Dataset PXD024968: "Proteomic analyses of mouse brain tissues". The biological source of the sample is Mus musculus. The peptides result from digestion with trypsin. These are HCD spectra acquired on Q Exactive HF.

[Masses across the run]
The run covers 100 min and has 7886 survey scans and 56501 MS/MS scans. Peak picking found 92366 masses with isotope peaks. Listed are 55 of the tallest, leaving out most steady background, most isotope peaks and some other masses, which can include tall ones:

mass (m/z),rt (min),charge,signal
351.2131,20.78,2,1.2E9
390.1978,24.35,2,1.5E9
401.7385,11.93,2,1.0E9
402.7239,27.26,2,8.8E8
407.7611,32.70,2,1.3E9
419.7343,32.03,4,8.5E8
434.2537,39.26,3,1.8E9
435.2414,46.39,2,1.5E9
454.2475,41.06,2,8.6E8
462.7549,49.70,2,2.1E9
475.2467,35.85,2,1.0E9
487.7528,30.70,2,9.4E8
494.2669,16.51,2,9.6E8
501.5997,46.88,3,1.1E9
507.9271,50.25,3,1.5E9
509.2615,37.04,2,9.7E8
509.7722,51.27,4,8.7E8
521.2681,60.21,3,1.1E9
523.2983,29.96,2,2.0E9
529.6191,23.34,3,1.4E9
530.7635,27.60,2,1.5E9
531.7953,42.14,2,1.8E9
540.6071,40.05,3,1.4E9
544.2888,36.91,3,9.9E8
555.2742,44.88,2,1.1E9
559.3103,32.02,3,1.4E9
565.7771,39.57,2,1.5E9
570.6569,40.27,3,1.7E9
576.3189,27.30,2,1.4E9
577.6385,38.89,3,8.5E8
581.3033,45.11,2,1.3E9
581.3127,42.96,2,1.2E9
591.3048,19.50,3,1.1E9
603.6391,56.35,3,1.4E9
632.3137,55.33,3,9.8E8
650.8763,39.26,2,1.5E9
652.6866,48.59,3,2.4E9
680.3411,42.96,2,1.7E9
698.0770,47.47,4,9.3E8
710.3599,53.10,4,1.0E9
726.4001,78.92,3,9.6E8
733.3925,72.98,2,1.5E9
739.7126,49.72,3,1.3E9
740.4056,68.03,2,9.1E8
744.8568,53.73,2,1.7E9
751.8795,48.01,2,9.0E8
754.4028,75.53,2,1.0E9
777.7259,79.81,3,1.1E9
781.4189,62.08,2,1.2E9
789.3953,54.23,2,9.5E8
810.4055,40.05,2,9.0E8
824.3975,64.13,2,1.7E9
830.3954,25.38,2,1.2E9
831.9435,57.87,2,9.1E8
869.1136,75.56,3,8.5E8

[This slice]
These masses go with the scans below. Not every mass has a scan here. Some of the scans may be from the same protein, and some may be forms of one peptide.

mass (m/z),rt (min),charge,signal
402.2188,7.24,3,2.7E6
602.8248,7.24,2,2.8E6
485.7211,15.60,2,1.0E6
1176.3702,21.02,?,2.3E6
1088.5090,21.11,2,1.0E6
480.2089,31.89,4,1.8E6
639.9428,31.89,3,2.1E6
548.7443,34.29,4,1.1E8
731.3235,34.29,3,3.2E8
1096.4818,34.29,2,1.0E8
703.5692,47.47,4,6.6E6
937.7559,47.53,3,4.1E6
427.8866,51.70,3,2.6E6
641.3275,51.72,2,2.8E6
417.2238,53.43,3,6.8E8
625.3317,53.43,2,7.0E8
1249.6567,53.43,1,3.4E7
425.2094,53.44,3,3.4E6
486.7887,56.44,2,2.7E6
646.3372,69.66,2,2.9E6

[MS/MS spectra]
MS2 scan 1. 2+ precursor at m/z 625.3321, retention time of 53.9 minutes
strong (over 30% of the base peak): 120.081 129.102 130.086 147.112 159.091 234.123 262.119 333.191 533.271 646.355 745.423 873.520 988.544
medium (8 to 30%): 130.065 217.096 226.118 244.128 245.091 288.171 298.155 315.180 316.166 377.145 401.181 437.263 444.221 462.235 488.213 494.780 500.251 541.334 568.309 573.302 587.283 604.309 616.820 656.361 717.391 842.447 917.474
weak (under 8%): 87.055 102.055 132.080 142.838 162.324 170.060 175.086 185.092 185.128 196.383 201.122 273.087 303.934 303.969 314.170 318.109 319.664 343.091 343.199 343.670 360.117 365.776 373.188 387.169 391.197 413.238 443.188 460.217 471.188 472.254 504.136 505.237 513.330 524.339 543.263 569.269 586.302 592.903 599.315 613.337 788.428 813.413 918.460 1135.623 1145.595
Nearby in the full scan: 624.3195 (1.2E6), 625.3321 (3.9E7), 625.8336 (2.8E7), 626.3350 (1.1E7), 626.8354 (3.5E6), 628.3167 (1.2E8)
Peaks accounted for:
147.112 y1 +K
333.191 y2 +W
462.235 y3 +E
533.271 y4 +A
646.355 y5 +L
745.423 y6 +V
873.520 y7 +K
437.263 y7^2
988.544 y8 +D
494.780 y8^2
1135.623 y9 +F
568.309 y9^2
262.119 b2 +NF
377.145 b3 +D
505.237 b4 +K
604.309 b5 +V
717.391 b6 +L
788.428 b7 +A
917.474 b8 +E
129.102 y1-H2O
130.086 y1-NH3
315.180 y2-H2O
316.166 y2-NH3
444.221 y3-H2O
245.091 b2-NH3
360.117 b3-NH3
488.213 b4-NH3
586.302 b5-H2O
587.283 b5-NH3
87.055 a1
234.123 a2
616.820 p-NH3^2
185.128 int. LA
244.128 int. DK
314.170 int. LAE
343.199 int. DKV
391.197 int. FDK
413.238 int. VLAE
500.251 int. LAEW
102.055 E immonium
120.081 F immonium
159.091 W immonium
Leading candidate: NFDKVLAEWK
Confidence: 99%
Source protein: Myosin-4 (Myh4, Q5SX39) (or a close relative)

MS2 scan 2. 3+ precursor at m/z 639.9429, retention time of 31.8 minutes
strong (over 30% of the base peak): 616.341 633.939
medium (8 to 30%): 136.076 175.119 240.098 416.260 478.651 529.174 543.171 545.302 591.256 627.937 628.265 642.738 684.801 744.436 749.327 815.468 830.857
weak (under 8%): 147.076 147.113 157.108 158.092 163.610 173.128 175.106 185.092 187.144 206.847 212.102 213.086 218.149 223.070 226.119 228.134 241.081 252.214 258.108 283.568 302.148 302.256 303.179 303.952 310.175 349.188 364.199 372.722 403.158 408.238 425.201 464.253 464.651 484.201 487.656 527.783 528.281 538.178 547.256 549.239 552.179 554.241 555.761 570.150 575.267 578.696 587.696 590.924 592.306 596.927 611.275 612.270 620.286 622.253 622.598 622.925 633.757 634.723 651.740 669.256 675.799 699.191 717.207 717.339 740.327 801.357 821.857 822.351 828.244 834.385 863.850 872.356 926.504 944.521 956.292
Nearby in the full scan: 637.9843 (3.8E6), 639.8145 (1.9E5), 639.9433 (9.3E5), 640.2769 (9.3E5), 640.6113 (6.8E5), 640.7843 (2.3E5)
Peaks accounted for:
175.119 y1 +R
303.179 y2 +Q
416.260 y3 +L
545.302 y4 +E
616.341 y5 +A
744.436 y6 +K
372.722 y6^2
815.468 y7 +A
408.238 y7^2
944.521 y8 +E
620.286 y10^2 +E(+37.95)Q
684.801 y11^2 +E
749.327 y12^2 +E
830.857 y13^2 +Y
554.241 y13^3
596.927 y14^3 +Q
258.108 b2 +EQ
651.740 b10^2
872.356 b14^2
157.108 y1-H2O
158.092 y1-NH3
528.281 y4-NH3
926.504 y8-H2O
464.253 y8-NH3^2
527.783 y9-H2O^2
611.275 y10-H2O^2
675.799 y11-H2O^2
740.327 y12-H2O^2
821.857 y13-H2O^2
822.351 y13-NH3^2
240.098 b2-H2O
241.081 b2-NH3
403.158 b3-H2O
828.244 b6-H2O
956.292 b7-H2O
642.738 b10-H2O^2
863.850 b14-NH3^2
633.939 p-H2O^3
136.076 Y immonium
Leading candidate: EQYEEEQEAKAELQR plus a calcium ion in place of two protons (+37.947 Da), site not determined
Confidence: 90%
Source protein: Myosin-4 (Myh4, Q5SX39) (or a close relative)

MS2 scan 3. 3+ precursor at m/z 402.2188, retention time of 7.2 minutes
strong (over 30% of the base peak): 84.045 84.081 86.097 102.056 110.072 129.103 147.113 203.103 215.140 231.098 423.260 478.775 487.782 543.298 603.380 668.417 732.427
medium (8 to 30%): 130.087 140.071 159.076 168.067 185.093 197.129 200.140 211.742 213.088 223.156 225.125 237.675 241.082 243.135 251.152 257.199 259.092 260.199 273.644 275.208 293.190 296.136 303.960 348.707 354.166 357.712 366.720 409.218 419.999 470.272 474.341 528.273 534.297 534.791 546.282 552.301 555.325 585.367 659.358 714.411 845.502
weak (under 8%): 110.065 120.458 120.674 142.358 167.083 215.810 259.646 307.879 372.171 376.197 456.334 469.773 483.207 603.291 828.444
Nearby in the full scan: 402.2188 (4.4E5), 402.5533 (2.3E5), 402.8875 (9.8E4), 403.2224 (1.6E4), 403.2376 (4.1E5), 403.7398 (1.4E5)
Peaks accounted for:
147.113 y1 +K
275.208 y2 +K
474.341 y4 +AK
237.675 y4^2
603.380 y5 +E
732.427 y6 +E
366.720 y6^2
845.502 y7 +L
423.260 y7^2
487.782 y8^2 +E
552.301 y9^2 +E
231.098 b2 +TE
129.103 y1-H2O
130.087 y1-NH3
257.199 y2-H2O
456.334 y4-H2O
585.367 y5-H2O
293.190 y5-H2O^2
714.411 y6-H2O
357.712 y6-H2O^2
478.775 y8-H2O^2
543.298 y9-H2O^2
213.088 b2-H2O
203.103 a2
200.140 int. AK
215.140 int. EL-CO
225.125 int. EL-H2O
241.082 int. EE-H2O
243.135 int. EL
259.092 int. EE
84.045 E-H2O immonium
84.081 K-NH3 immonium
86.097 L/I immonium
102.056 E immonium
Leading candidate: TEELEEAKKK
Confidence: 99%
Source protein: Myosin-4 (Myh4, Q5SX39) (or a close relative)

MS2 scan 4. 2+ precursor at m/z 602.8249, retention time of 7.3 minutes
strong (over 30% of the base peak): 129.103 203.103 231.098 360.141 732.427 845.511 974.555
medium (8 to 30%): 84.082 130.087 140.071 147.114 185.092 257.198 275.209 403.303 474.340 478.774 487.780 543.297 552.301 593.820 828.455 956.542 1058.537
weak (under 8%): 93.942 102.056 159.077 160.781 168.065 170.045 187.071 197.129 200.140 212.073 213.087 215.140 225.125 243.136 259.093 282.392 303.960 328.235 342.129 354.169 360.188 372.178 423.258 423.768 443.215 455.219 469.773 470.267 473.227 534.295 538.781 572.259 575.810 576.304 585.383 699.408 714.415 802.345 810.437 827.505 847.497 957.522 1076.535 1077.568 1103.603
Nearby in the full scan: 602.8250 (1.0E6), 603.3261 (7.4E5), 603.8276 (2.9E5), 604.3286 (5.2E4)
The same neutral mass as scan 3, at another charge and at about the same time. Shared peaks include scan 3's y1, y2, y4, y6, y7, y7^2, y8^2 and y9^2.
Peaks accounted for:
147.114 y1 +K
275.209 y2 +K
403.303 y3 +K
474.340 y4 +A
732.427 y6 +EE
845.511 y7 +L
423.258 y7^2
974.555 y8 +E
487.780 y8^2
1103.603 y9 +E
552.301 y9^2
231.098 b2 +TE
360.141 b3 +E
473.227 b4 +L
802.345 b7 +EEA
1058.537 b9 +KK
129.103 y1-H2O
130.087 y1-NH3
257.198 y2-H2O
714.415 y6-H2O
827.505 y7-H2O
956.542 y8-H2O
957.522 y8-NH3
478.774 y8-H2O^2
543.297 y9-H2O^2
213.087 b2-H2O
342.129 b3-H2O
455.219 b4-H2O
203.103 a2
593.820 p-H2O^2
200.140 int. AK
215.140 int. EL-CO
225.125 int. EL-H2O
243.136 int. EL
259.093 int. EE
328.235 int. AKK
354.169 int. EEL-H2O
372.178 int. EEL
443.215 int. LEEA
84.082 K-NH3 immonium
102.056 E immonium
Leading candidate: TEELEEAKKK
Confidence: 99%
Source protein: Myosin-4 (Myh4, Q5SX39) (or a close relative)

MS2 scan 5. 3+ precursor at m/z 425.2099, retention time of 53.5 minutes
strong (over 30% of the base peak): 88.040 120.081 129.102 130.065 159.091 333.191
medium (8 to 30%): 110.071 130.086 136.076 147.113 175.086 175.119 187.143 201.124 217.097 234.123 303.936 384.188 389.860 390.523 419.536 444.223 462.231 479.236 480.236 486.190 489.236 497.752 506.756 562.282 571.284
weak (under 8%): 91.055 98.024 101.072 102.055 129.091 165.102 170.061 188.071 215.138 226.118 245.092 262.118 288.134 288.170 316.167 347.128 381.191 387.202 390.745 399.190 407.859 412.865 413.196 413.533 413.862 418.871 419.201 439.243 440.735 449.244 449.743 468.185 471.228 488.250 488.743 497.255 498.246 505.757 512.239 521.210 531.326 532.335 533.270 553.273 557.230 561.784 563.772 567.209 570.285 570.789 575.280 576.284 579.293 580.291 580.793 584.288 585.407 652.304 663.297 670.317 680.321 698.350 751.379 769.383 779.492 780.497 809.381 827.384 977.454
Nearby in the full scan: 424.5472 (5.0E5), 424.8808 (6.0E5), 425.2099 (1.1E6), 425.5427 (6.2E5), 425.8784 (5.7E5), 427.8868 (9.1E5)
Against scan 1, this peptide measures about 23.96 Da heavier. Recurring here: that scan's b2, y1 and y2. Moved by the same mass, divided by the ion's charge: that scan's y3 to 486.190, y4 to 557.230, y5 to 670.317, y6 to 769.383, y7^2 to 449.244.
Peaks accounted for:
147.113 y1 +K
333.191 y2 +W
486.190 y3 +E(+23.96)
557.230 y4 +A
670.317 y5 +L
769.383 y6 +V
449.244 y7^2 +K
506.756 y8^2 +D
580.291 y9^2 +F
262.118 b2 +NF
471.228 b8^2
129.102 y1-H2O
130.086 y1-NH3
316.167 y2-NH3
468.185 y3-H2O
652.304 y5-H2O
751.379 y6-H2O
440.735 y7-NH3^2
497.752 y8-H2O^2
498.246 y8-NH3^2
571.284 y9-H2O^2
245.092 b2-NH3
234.123 a2
419.201 p-H2O^3
419.536 p-NH3^3
88.040 D immonium
120.081 F immonium
159.091 W immonium
449.743 y7^2 M+1
580.793 y9^2 M+1
Leading candidate: NFDKVLAEWK and an aluminium ion in place of three protons (+23.958 Da), position not fixed by the fragments
Confidence: 90%
Source protein: Myosin-4 (Myh4, Q5SX39) (or a close relative)

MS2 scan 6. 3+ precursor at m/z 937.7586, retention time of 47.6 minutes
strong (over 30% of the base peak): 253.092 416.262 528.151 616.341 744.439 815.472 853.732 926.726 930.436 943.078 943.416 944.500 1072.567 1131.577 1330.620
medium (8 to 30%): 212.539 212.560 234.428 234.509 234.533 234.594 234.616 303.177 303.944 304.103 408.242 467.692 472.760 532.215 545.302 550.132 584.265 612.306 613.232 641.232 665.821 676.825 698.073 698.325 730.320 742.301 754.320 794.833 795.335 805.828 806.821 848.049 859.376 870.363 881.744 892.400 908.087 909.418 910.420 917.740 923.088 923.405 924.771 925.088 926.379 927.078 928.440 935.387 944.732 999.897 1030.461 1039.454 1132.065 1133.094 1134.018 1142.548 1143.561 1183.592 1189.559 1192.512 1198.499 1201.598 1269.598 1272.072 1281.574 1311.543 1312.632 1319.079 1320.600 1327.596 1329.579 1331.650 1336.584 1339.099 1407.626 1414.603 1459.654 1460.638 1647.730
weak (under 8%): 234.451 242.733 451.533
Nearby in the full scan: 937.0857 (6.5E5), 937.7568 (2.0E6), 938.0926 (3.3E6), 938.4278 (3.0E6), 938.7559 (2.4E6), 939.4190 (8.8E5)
Relative to scan 2, this peptide measures about 893.45 Da heavier. Shared peaks include that scan's y2, y3, y4, y5, y6, y7, y7^2 and y8. Shifted by that mass, divided by the ion's charge: that scan's b14^2 to 1319.079 (b21^2 here).
Peaks accounted for:
303.177 y2 +QR
416.262 y3 +L
545.302 y4 +E
616.341 y5 +A
744.439 y6 +K
815.472 y7 +A
408.242 y7^2
944.500 y8 +E
472.760 y8^2
1072.567 y9 +Q
1201.598 y10 +E
676.825 y11^2 +E(+21.98)
1142.548 y18^2
853.732 y20^3 +C(+57.02)D
253.092 b2 +HD
528.151 b4 +C(+57.02)D
641.232 b5 +L
754.320 b6 +L
910.420 b7 +R
1039.454 b8 +E
584.265 b9^2 +Q
1459.654 b11 +YE
730.320 b11^2
805.828 b12^2 +E(+21.98)
870.363 b13^2 +E
1198.499 b19^2
1319.079 b21^2 +LQ
1183.592 y10-H2O
892.400 b7-H2O
Leading candidate: HDC(+57.02)DLLREQYEEEQEAKAELQR with a sodium ion in place of a proton (+21.982 Da); the site is not settled
Confidence: 90%
Source protein: Myosin-4 (Myh4, Q5SX39) (or a close relative)

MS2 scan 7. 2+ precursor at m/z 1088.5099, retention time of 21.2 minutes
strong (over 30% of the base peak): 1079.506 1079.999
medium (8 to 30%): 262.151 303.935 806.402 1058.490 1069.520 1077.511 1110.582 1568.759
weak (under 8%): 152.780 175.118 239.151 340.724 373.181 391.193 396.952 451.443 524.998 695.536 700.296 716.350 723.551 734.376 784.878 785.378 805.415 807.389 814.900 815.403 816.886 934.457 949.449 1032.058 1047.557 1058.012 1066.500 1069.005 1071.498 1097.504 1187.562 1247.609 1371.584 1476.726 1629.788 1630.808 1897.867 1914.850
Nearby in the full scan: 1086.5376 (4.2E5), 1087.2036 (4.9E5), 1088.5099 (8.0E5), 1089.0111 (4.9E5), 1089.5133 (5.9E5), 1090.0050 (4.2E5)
Peaks accounted for: nothing assigned
Leading candidate: not identified

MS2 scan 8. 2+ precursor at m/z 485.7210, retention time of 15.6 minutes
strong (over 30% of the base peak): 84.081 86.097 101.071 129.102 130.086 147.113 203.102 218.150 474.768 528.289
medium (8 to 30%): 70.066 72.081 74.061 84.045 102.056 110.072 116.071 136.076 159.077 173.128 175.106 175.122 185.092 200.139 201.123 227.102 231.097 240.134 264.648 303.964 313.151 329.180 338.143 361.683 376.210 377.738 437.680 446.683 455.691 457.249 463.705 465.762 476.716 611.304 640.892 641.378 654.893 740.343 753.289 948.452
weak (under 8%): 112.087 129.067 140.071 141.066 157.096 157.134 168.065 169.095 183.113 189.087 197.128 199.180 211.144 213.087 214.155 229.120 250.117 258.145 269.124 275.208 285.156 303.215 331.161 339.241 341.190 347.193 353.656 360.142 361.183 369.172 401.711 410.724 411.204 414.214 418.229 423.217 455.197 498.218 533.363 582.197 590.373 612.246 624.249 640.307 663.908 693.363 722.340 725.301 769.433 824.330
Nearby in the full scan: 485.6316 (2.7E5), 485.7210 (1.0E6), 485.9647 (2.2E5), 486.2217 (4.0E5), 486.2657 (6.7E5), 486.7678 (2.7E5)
Relative to scan 3, the neutral mass is about 234.21 Da lighter. The peaks in common include scan 3's b2 and y1. Moved by the same mass: that scan's y6 to 498.218 (y4 here), y7 to 611.304 (y5 here).
Peaks accounted for:
147.113 y1 +K
218.150 y2 +A
347.193 y3 +E
498.218 y4 +E(+21.98)
611.304 y5 +L
740.343 y6 +E
231.097 b2 +TE
360.142 b3 +E
624.249 b5 +LE(+21.98)
753.289 b6 +E
824.330 b7 +A
129.102 y1-H2O
130.086 y1-NH3
200.139 y2-H2O
201.123 y2-NH3
329.180 y3-H2O
722.340 y6-H2O
213.087 b2-H2O
74.061 a1
203.102 a2
725.301 a6
476.716 p-H2O^2
84.045 E-H2O immonium
84.081 K-NH3 immonium
86.097 L/I immonium
102.056 E immonium
Leading candidate: TEELEEAK plus a sodium ion in place of a proton (+21.982 Da), site not determined
Confidence: 90%
Source protein: Myosin-4 (Myh4, Q5SX39) (or a close relative)

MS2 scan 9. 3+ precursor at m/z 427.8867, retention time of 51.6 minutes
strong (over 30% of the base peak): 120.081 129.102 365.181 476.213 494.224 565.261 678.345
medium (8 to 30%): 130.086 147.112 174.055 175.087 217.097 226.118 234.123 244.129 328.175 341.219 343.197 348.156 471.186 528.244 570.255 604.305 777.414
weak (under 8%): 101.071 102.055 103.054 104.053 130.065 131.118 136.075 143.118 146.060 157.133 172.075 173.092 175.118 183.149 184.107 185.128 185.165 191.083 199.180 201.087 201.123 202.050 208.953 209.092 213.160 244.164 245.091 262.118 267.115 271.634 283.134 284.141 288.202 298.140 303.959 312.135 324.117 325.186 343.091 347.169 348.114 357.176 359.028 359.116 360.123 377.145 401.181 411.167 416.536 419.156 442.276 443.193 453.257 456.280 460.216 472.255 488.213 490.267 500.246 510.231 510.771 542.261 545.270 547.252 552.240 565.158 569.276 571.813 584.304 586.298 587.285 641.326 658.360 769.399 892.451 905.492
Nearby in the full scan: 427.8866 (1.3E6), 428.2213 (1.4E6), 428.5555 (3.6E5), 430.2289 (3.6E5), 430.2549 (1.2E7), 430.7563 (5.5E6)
Compared with scan 1, the neutral mass is about 31.99 Da heavier. The peaks in common include that scan's b2, b3, b5 and y1. Shifted by that mass: that scan's y2 to 365.181, y3 to 494.224, y4 to 565.261, y5 to 678.345, y6 to 777.414.
Peaks accounted for:
147.112 y1 +K
365.181 y2 +W(+31.99)
494.224 y3 +E
565.261 y4 +A
283.134 y4^2
678.345 y5 +L
777.414 y6 +V
453.257 y7^2 +K
510.771 y8^2 +D
584.304 y9^2 +F
262.118 b2 +NF
377.145 b3 +D
604.305 b5 +KV
129.102 y1-H2O
130.086 y1-NH3
347.169 y2-H2O
348.156 y2-NH3
476.213 y3-H2O
547.252 y4-H2O
245.091 b2-NH3
488.213 b4-NH3
586.298 b5-H2O
587.285 b5-NH3
234.123 a2
641.326 p^2
157.133 int. LA-CO
173.092 int. AE-CO
185.128 int. LA
185.165 int. VL-CO
201.087 int. AE
213.160 int. VL
244.129 int. DK
343.197 int. DKV
419.156 int. AEW(+31.99)
456.280 int. DKVL
490.267 int. FDKV
102.055 E immonium
120.081 F immonium
Leading candidate: NFDKVLAEW(+31.99)K
Confidence: 90%
Source protein: Myosin-4 (Myh4, Q5SX39) (or a close relative)

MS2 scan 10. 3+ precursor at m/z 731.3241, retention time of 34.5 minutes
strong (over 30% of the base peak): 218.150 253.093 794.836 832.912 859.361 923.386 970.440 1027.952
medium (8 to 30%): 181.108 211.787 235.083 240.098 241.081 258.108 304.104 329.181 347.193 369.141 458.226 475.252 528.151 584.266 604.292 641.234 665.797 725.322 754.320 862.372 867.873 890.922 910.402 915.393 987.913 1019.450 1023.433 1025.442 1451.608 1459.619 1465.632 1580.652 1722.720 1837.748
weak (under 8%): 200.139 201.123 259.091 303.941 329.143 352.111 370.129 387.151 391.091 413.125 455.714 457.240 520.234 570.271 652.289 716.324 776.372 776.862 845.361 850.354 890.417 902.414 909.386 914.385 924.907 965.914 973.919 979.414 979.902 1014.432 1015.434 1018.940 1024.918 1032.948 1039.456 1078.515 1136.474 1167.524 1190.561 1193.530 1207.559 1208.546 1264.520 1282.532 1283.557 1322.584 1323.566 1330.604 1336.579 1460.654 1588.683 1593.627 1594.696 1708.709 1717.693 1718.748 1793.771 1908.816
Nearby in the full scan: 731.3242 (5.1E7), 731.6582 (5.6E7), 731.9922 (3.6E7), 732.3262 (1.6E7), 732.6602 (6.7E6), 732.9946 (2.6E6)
Against scan 6, this peptide measures about 619.30 Da lighter. Shared peaks include scan 6's b2, b4, b5, b6, b8 and b9^2. Moved by the same mass, divided by the ion's charge: that scan's y18^2 to 832.912 (y13^2 here).
Peaks accounted for:
218.150 y2 +AK
347.193 y3 +E
475.252 y4 +Q
604.292 y5 +E
862.372 y7 +EE
1025.442 y8 +Y
1282.532 y10 +EQ
776.372 y12^2 +LR
832.912 y13^2 +L
890.417 y14^2 +D
970.440 y15^2 +C(+57.02)
1027.952 y16^2 +D
253.093 b2 +HD
413.125 b3 +C(+57.02)
528.151 b4 +D
641.234 b5 +L
754.320 b6 +L
455.714 b7^2 +R
1039.456 b8 +E
520.234 b8^2
1167.524 b9 +Q
584.266 b9^2
1330.604 b10 +Y
665.797 b10^2
1459.619 b11 +E
1588.683 b12 +E
794.836 b12^2
1717.693 b13 +E
859.361 b13^2
923.386 b14^2 +Q
987.913 b15^2 +E
1023.433 b16^2 +A
200.139 y2-H2O
201.123 y2-NH3
329.181 y3-H2O
457.240 y4-H2O
458.226 y4-NH3
845.361 y7-NH3
1136.474 y9-NH3
1264.520 y10-H2O
1018.940 y16-H2O^2
1019.450 y16-NH3^2
235.083 b2-H2O
850.354 b13-H2O^2
914.385 b14-H2O^2
1014.432 b16-H2O^2
725.322 p-H2O^3
240.098 int. EQ-H2O
241.081 int. EE-H2O
258.108 int. EQ
259.091 int. EE
329.143 int. QEA
369.141 int. EEQ-H2O
387.151 int. EEQ
391.091 int. DC(+57.02)D
890.922 y14^2 M+1
Leading candidate: HDC(+57.02)DLLREQYEEEQEAK
Confidence: 99%
Source protein: Myosin-4 (Myh4, Q5SX39) (or a close relative)

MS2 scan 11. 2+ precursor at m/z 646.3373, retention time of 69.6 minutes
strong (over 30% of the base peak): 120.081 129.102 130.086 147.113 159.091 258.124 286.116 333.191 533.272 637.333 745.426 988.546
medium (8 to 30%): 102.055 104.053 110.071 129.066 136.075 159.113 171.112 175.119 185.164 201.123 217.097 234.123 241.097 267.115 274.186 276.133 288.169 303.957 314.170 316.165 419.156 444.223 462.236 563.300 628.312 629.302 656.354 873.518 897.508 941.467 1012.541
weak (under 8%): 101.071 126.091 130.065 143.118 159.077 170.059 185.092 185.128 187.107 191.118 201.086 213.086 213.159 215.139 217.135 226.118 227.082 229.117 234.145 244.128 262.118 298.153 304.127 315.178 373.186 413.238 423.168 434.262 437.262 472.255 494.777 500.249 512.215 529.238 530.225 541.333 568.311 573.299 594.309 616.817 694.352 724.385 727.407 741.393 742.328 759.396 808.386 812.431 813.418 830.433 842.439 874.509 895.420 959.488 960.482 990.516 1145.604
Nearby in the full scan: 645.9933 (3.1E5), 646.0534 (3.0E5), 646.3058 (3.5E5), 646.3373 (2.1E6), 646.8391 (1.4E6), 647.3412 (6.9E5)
Against scan 1, this peptide measures about 42.01 Da heavier. Recurring here: scan 1's y3, y4, y6, y7, y7^2, y8, y8^2 and y9^2. Moved by the same mass: scan 1's b2 to 304.127, b3 to 419.156, b6 to 759.396, b7 to 830.433, b8 to 959.488.
Peaks accounted for:
147.113 y1 +K
333.191 y2 +W
462.236 y3 +E
533.272 y4 +A
745.426 y6 +VL
873.518 y7 +K
437.262 y7^2
988.546 y8 +D
494.777 y8^2
568.311 y9^2 +F
304.127 b2 +(+42.01)-NF
419.156 b3 +D
759.396 b6 +KVL
830.433 b7 +A
959.488 b8 +E
129.102 y1-H2O
130.086 y1-NH3
315.178 y2-H2O
316.165 y2-NH3
444.223 y3-H2O
727.407 y6-H2O
286.116 b2-H2O
529.238 b4-H2O
530.225 b4-NH3
628.312 b5-H2O
629.302 b5-NH3
741.393 b6-H2O
812.431 b7-H2O
813.418 b7-NH3
941.467 b8-H2O
129.066 a1
276.133 a2
637.333 p-H2O^2
185.128 int. LA
185.164 int. VL-CO
201.086 int. AE
213.159 int. VL
244.128 int. DK
314.170 int. LAE
413.238 int. VLAE
500.249 int. LAEW
102.055 E immonium
120.081 F immonium
159.091 W immonium
Leading candidate: (+42.01)-NFDKVLAEWK
Confidence: 90%
Source protein: Myosin-4 (Myh4, Q5SX39) (or a close relative)

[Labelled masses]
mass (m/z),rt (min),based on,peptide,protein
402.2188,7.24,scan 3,TEELEEAKKK,Myh4 (or a close relative)
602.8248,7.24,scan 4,TEELEEAKKK,Myh4 (or a close relative)
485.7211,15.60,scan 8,TEELEEAK with a sodium ion in place of a proton (+21.982 Da) (unlocalised),Myh4 (or a close relative)
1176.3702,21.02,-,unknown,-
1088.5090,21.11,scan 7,unknown,-
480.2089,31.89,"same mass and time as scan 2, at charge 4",EQYEEEQEAKAELQR with a calcium ion in place of two protons (+37.947 Da); the site is not settled,Myh4 (or a close relative)
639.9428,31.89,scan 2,"EQYEEEQEAKAELQR plus a calcium ion in place of two protons (+37.947 Da), site not determined",Myh4 (or a close relative)
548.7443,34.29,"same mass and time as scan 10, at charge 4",HDC(+57.02)DLLREQYEEEQEAK,Myh4 (or a close relative)
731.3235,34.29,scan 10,HDC(+57.02)DLLREQYEEEQEAK,Myh4 (or a close relative)
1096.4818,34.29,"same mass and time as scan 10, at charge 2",HDC(+57.02)DLLREQYEEEQEAK,Myh4 (or a close relative)
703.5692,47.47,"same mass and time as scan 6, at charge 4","HDC(+57.02)DLLREQYEEEQEAKAELQR, carrying a sodium ion in place of a proton (+21.982 Da) at an undetermined site",Myh4 (or a close relative)
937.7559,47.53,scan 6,"HDC(+57.02)DLLREQYEEEQEAKAELQR plus a sodium ion in place of a proton (+21.982 Da), site not determined",Myh4 (or a close relative)
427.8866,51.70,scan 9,NFDKVLAEW(+31.99)K,Myh4 (or a close relative)
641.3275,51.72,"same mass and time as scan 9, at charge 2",NFDKVLAEW(+31.99)K,Myh4 (or a close relative)
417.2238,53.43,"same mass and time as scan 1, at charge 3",NFDKVLAEWK,Myh4 (or a close relative)
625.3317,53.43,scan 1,NFDKVLAEWK,Myh4 (or a close relative)
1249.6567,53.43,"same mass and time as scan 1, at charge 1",NFDKVLAEWK,Myh4 (or a close relative)
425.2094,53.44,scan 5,"NFDKVLAEWK and an aluminium ion in place of three protons (+23.958 Da), position not fixed by the fragments",Myh4 (or a close relative)
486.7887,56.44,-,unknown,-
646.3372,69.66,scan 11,(+42.01)-NFDKVLAEWK,Myh4 (or a close relative)

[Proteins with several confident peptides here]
- Scans 1, 2, 3, 4, 5, 6, 8, 9, 10 and 11: 6 peptides of Myosin-4 (Myh4, Q5SX39). These scans cover residues 1342-1363, 1387-1396 and 1452-1461 of its 1939 residues. Each could also come from a close relative.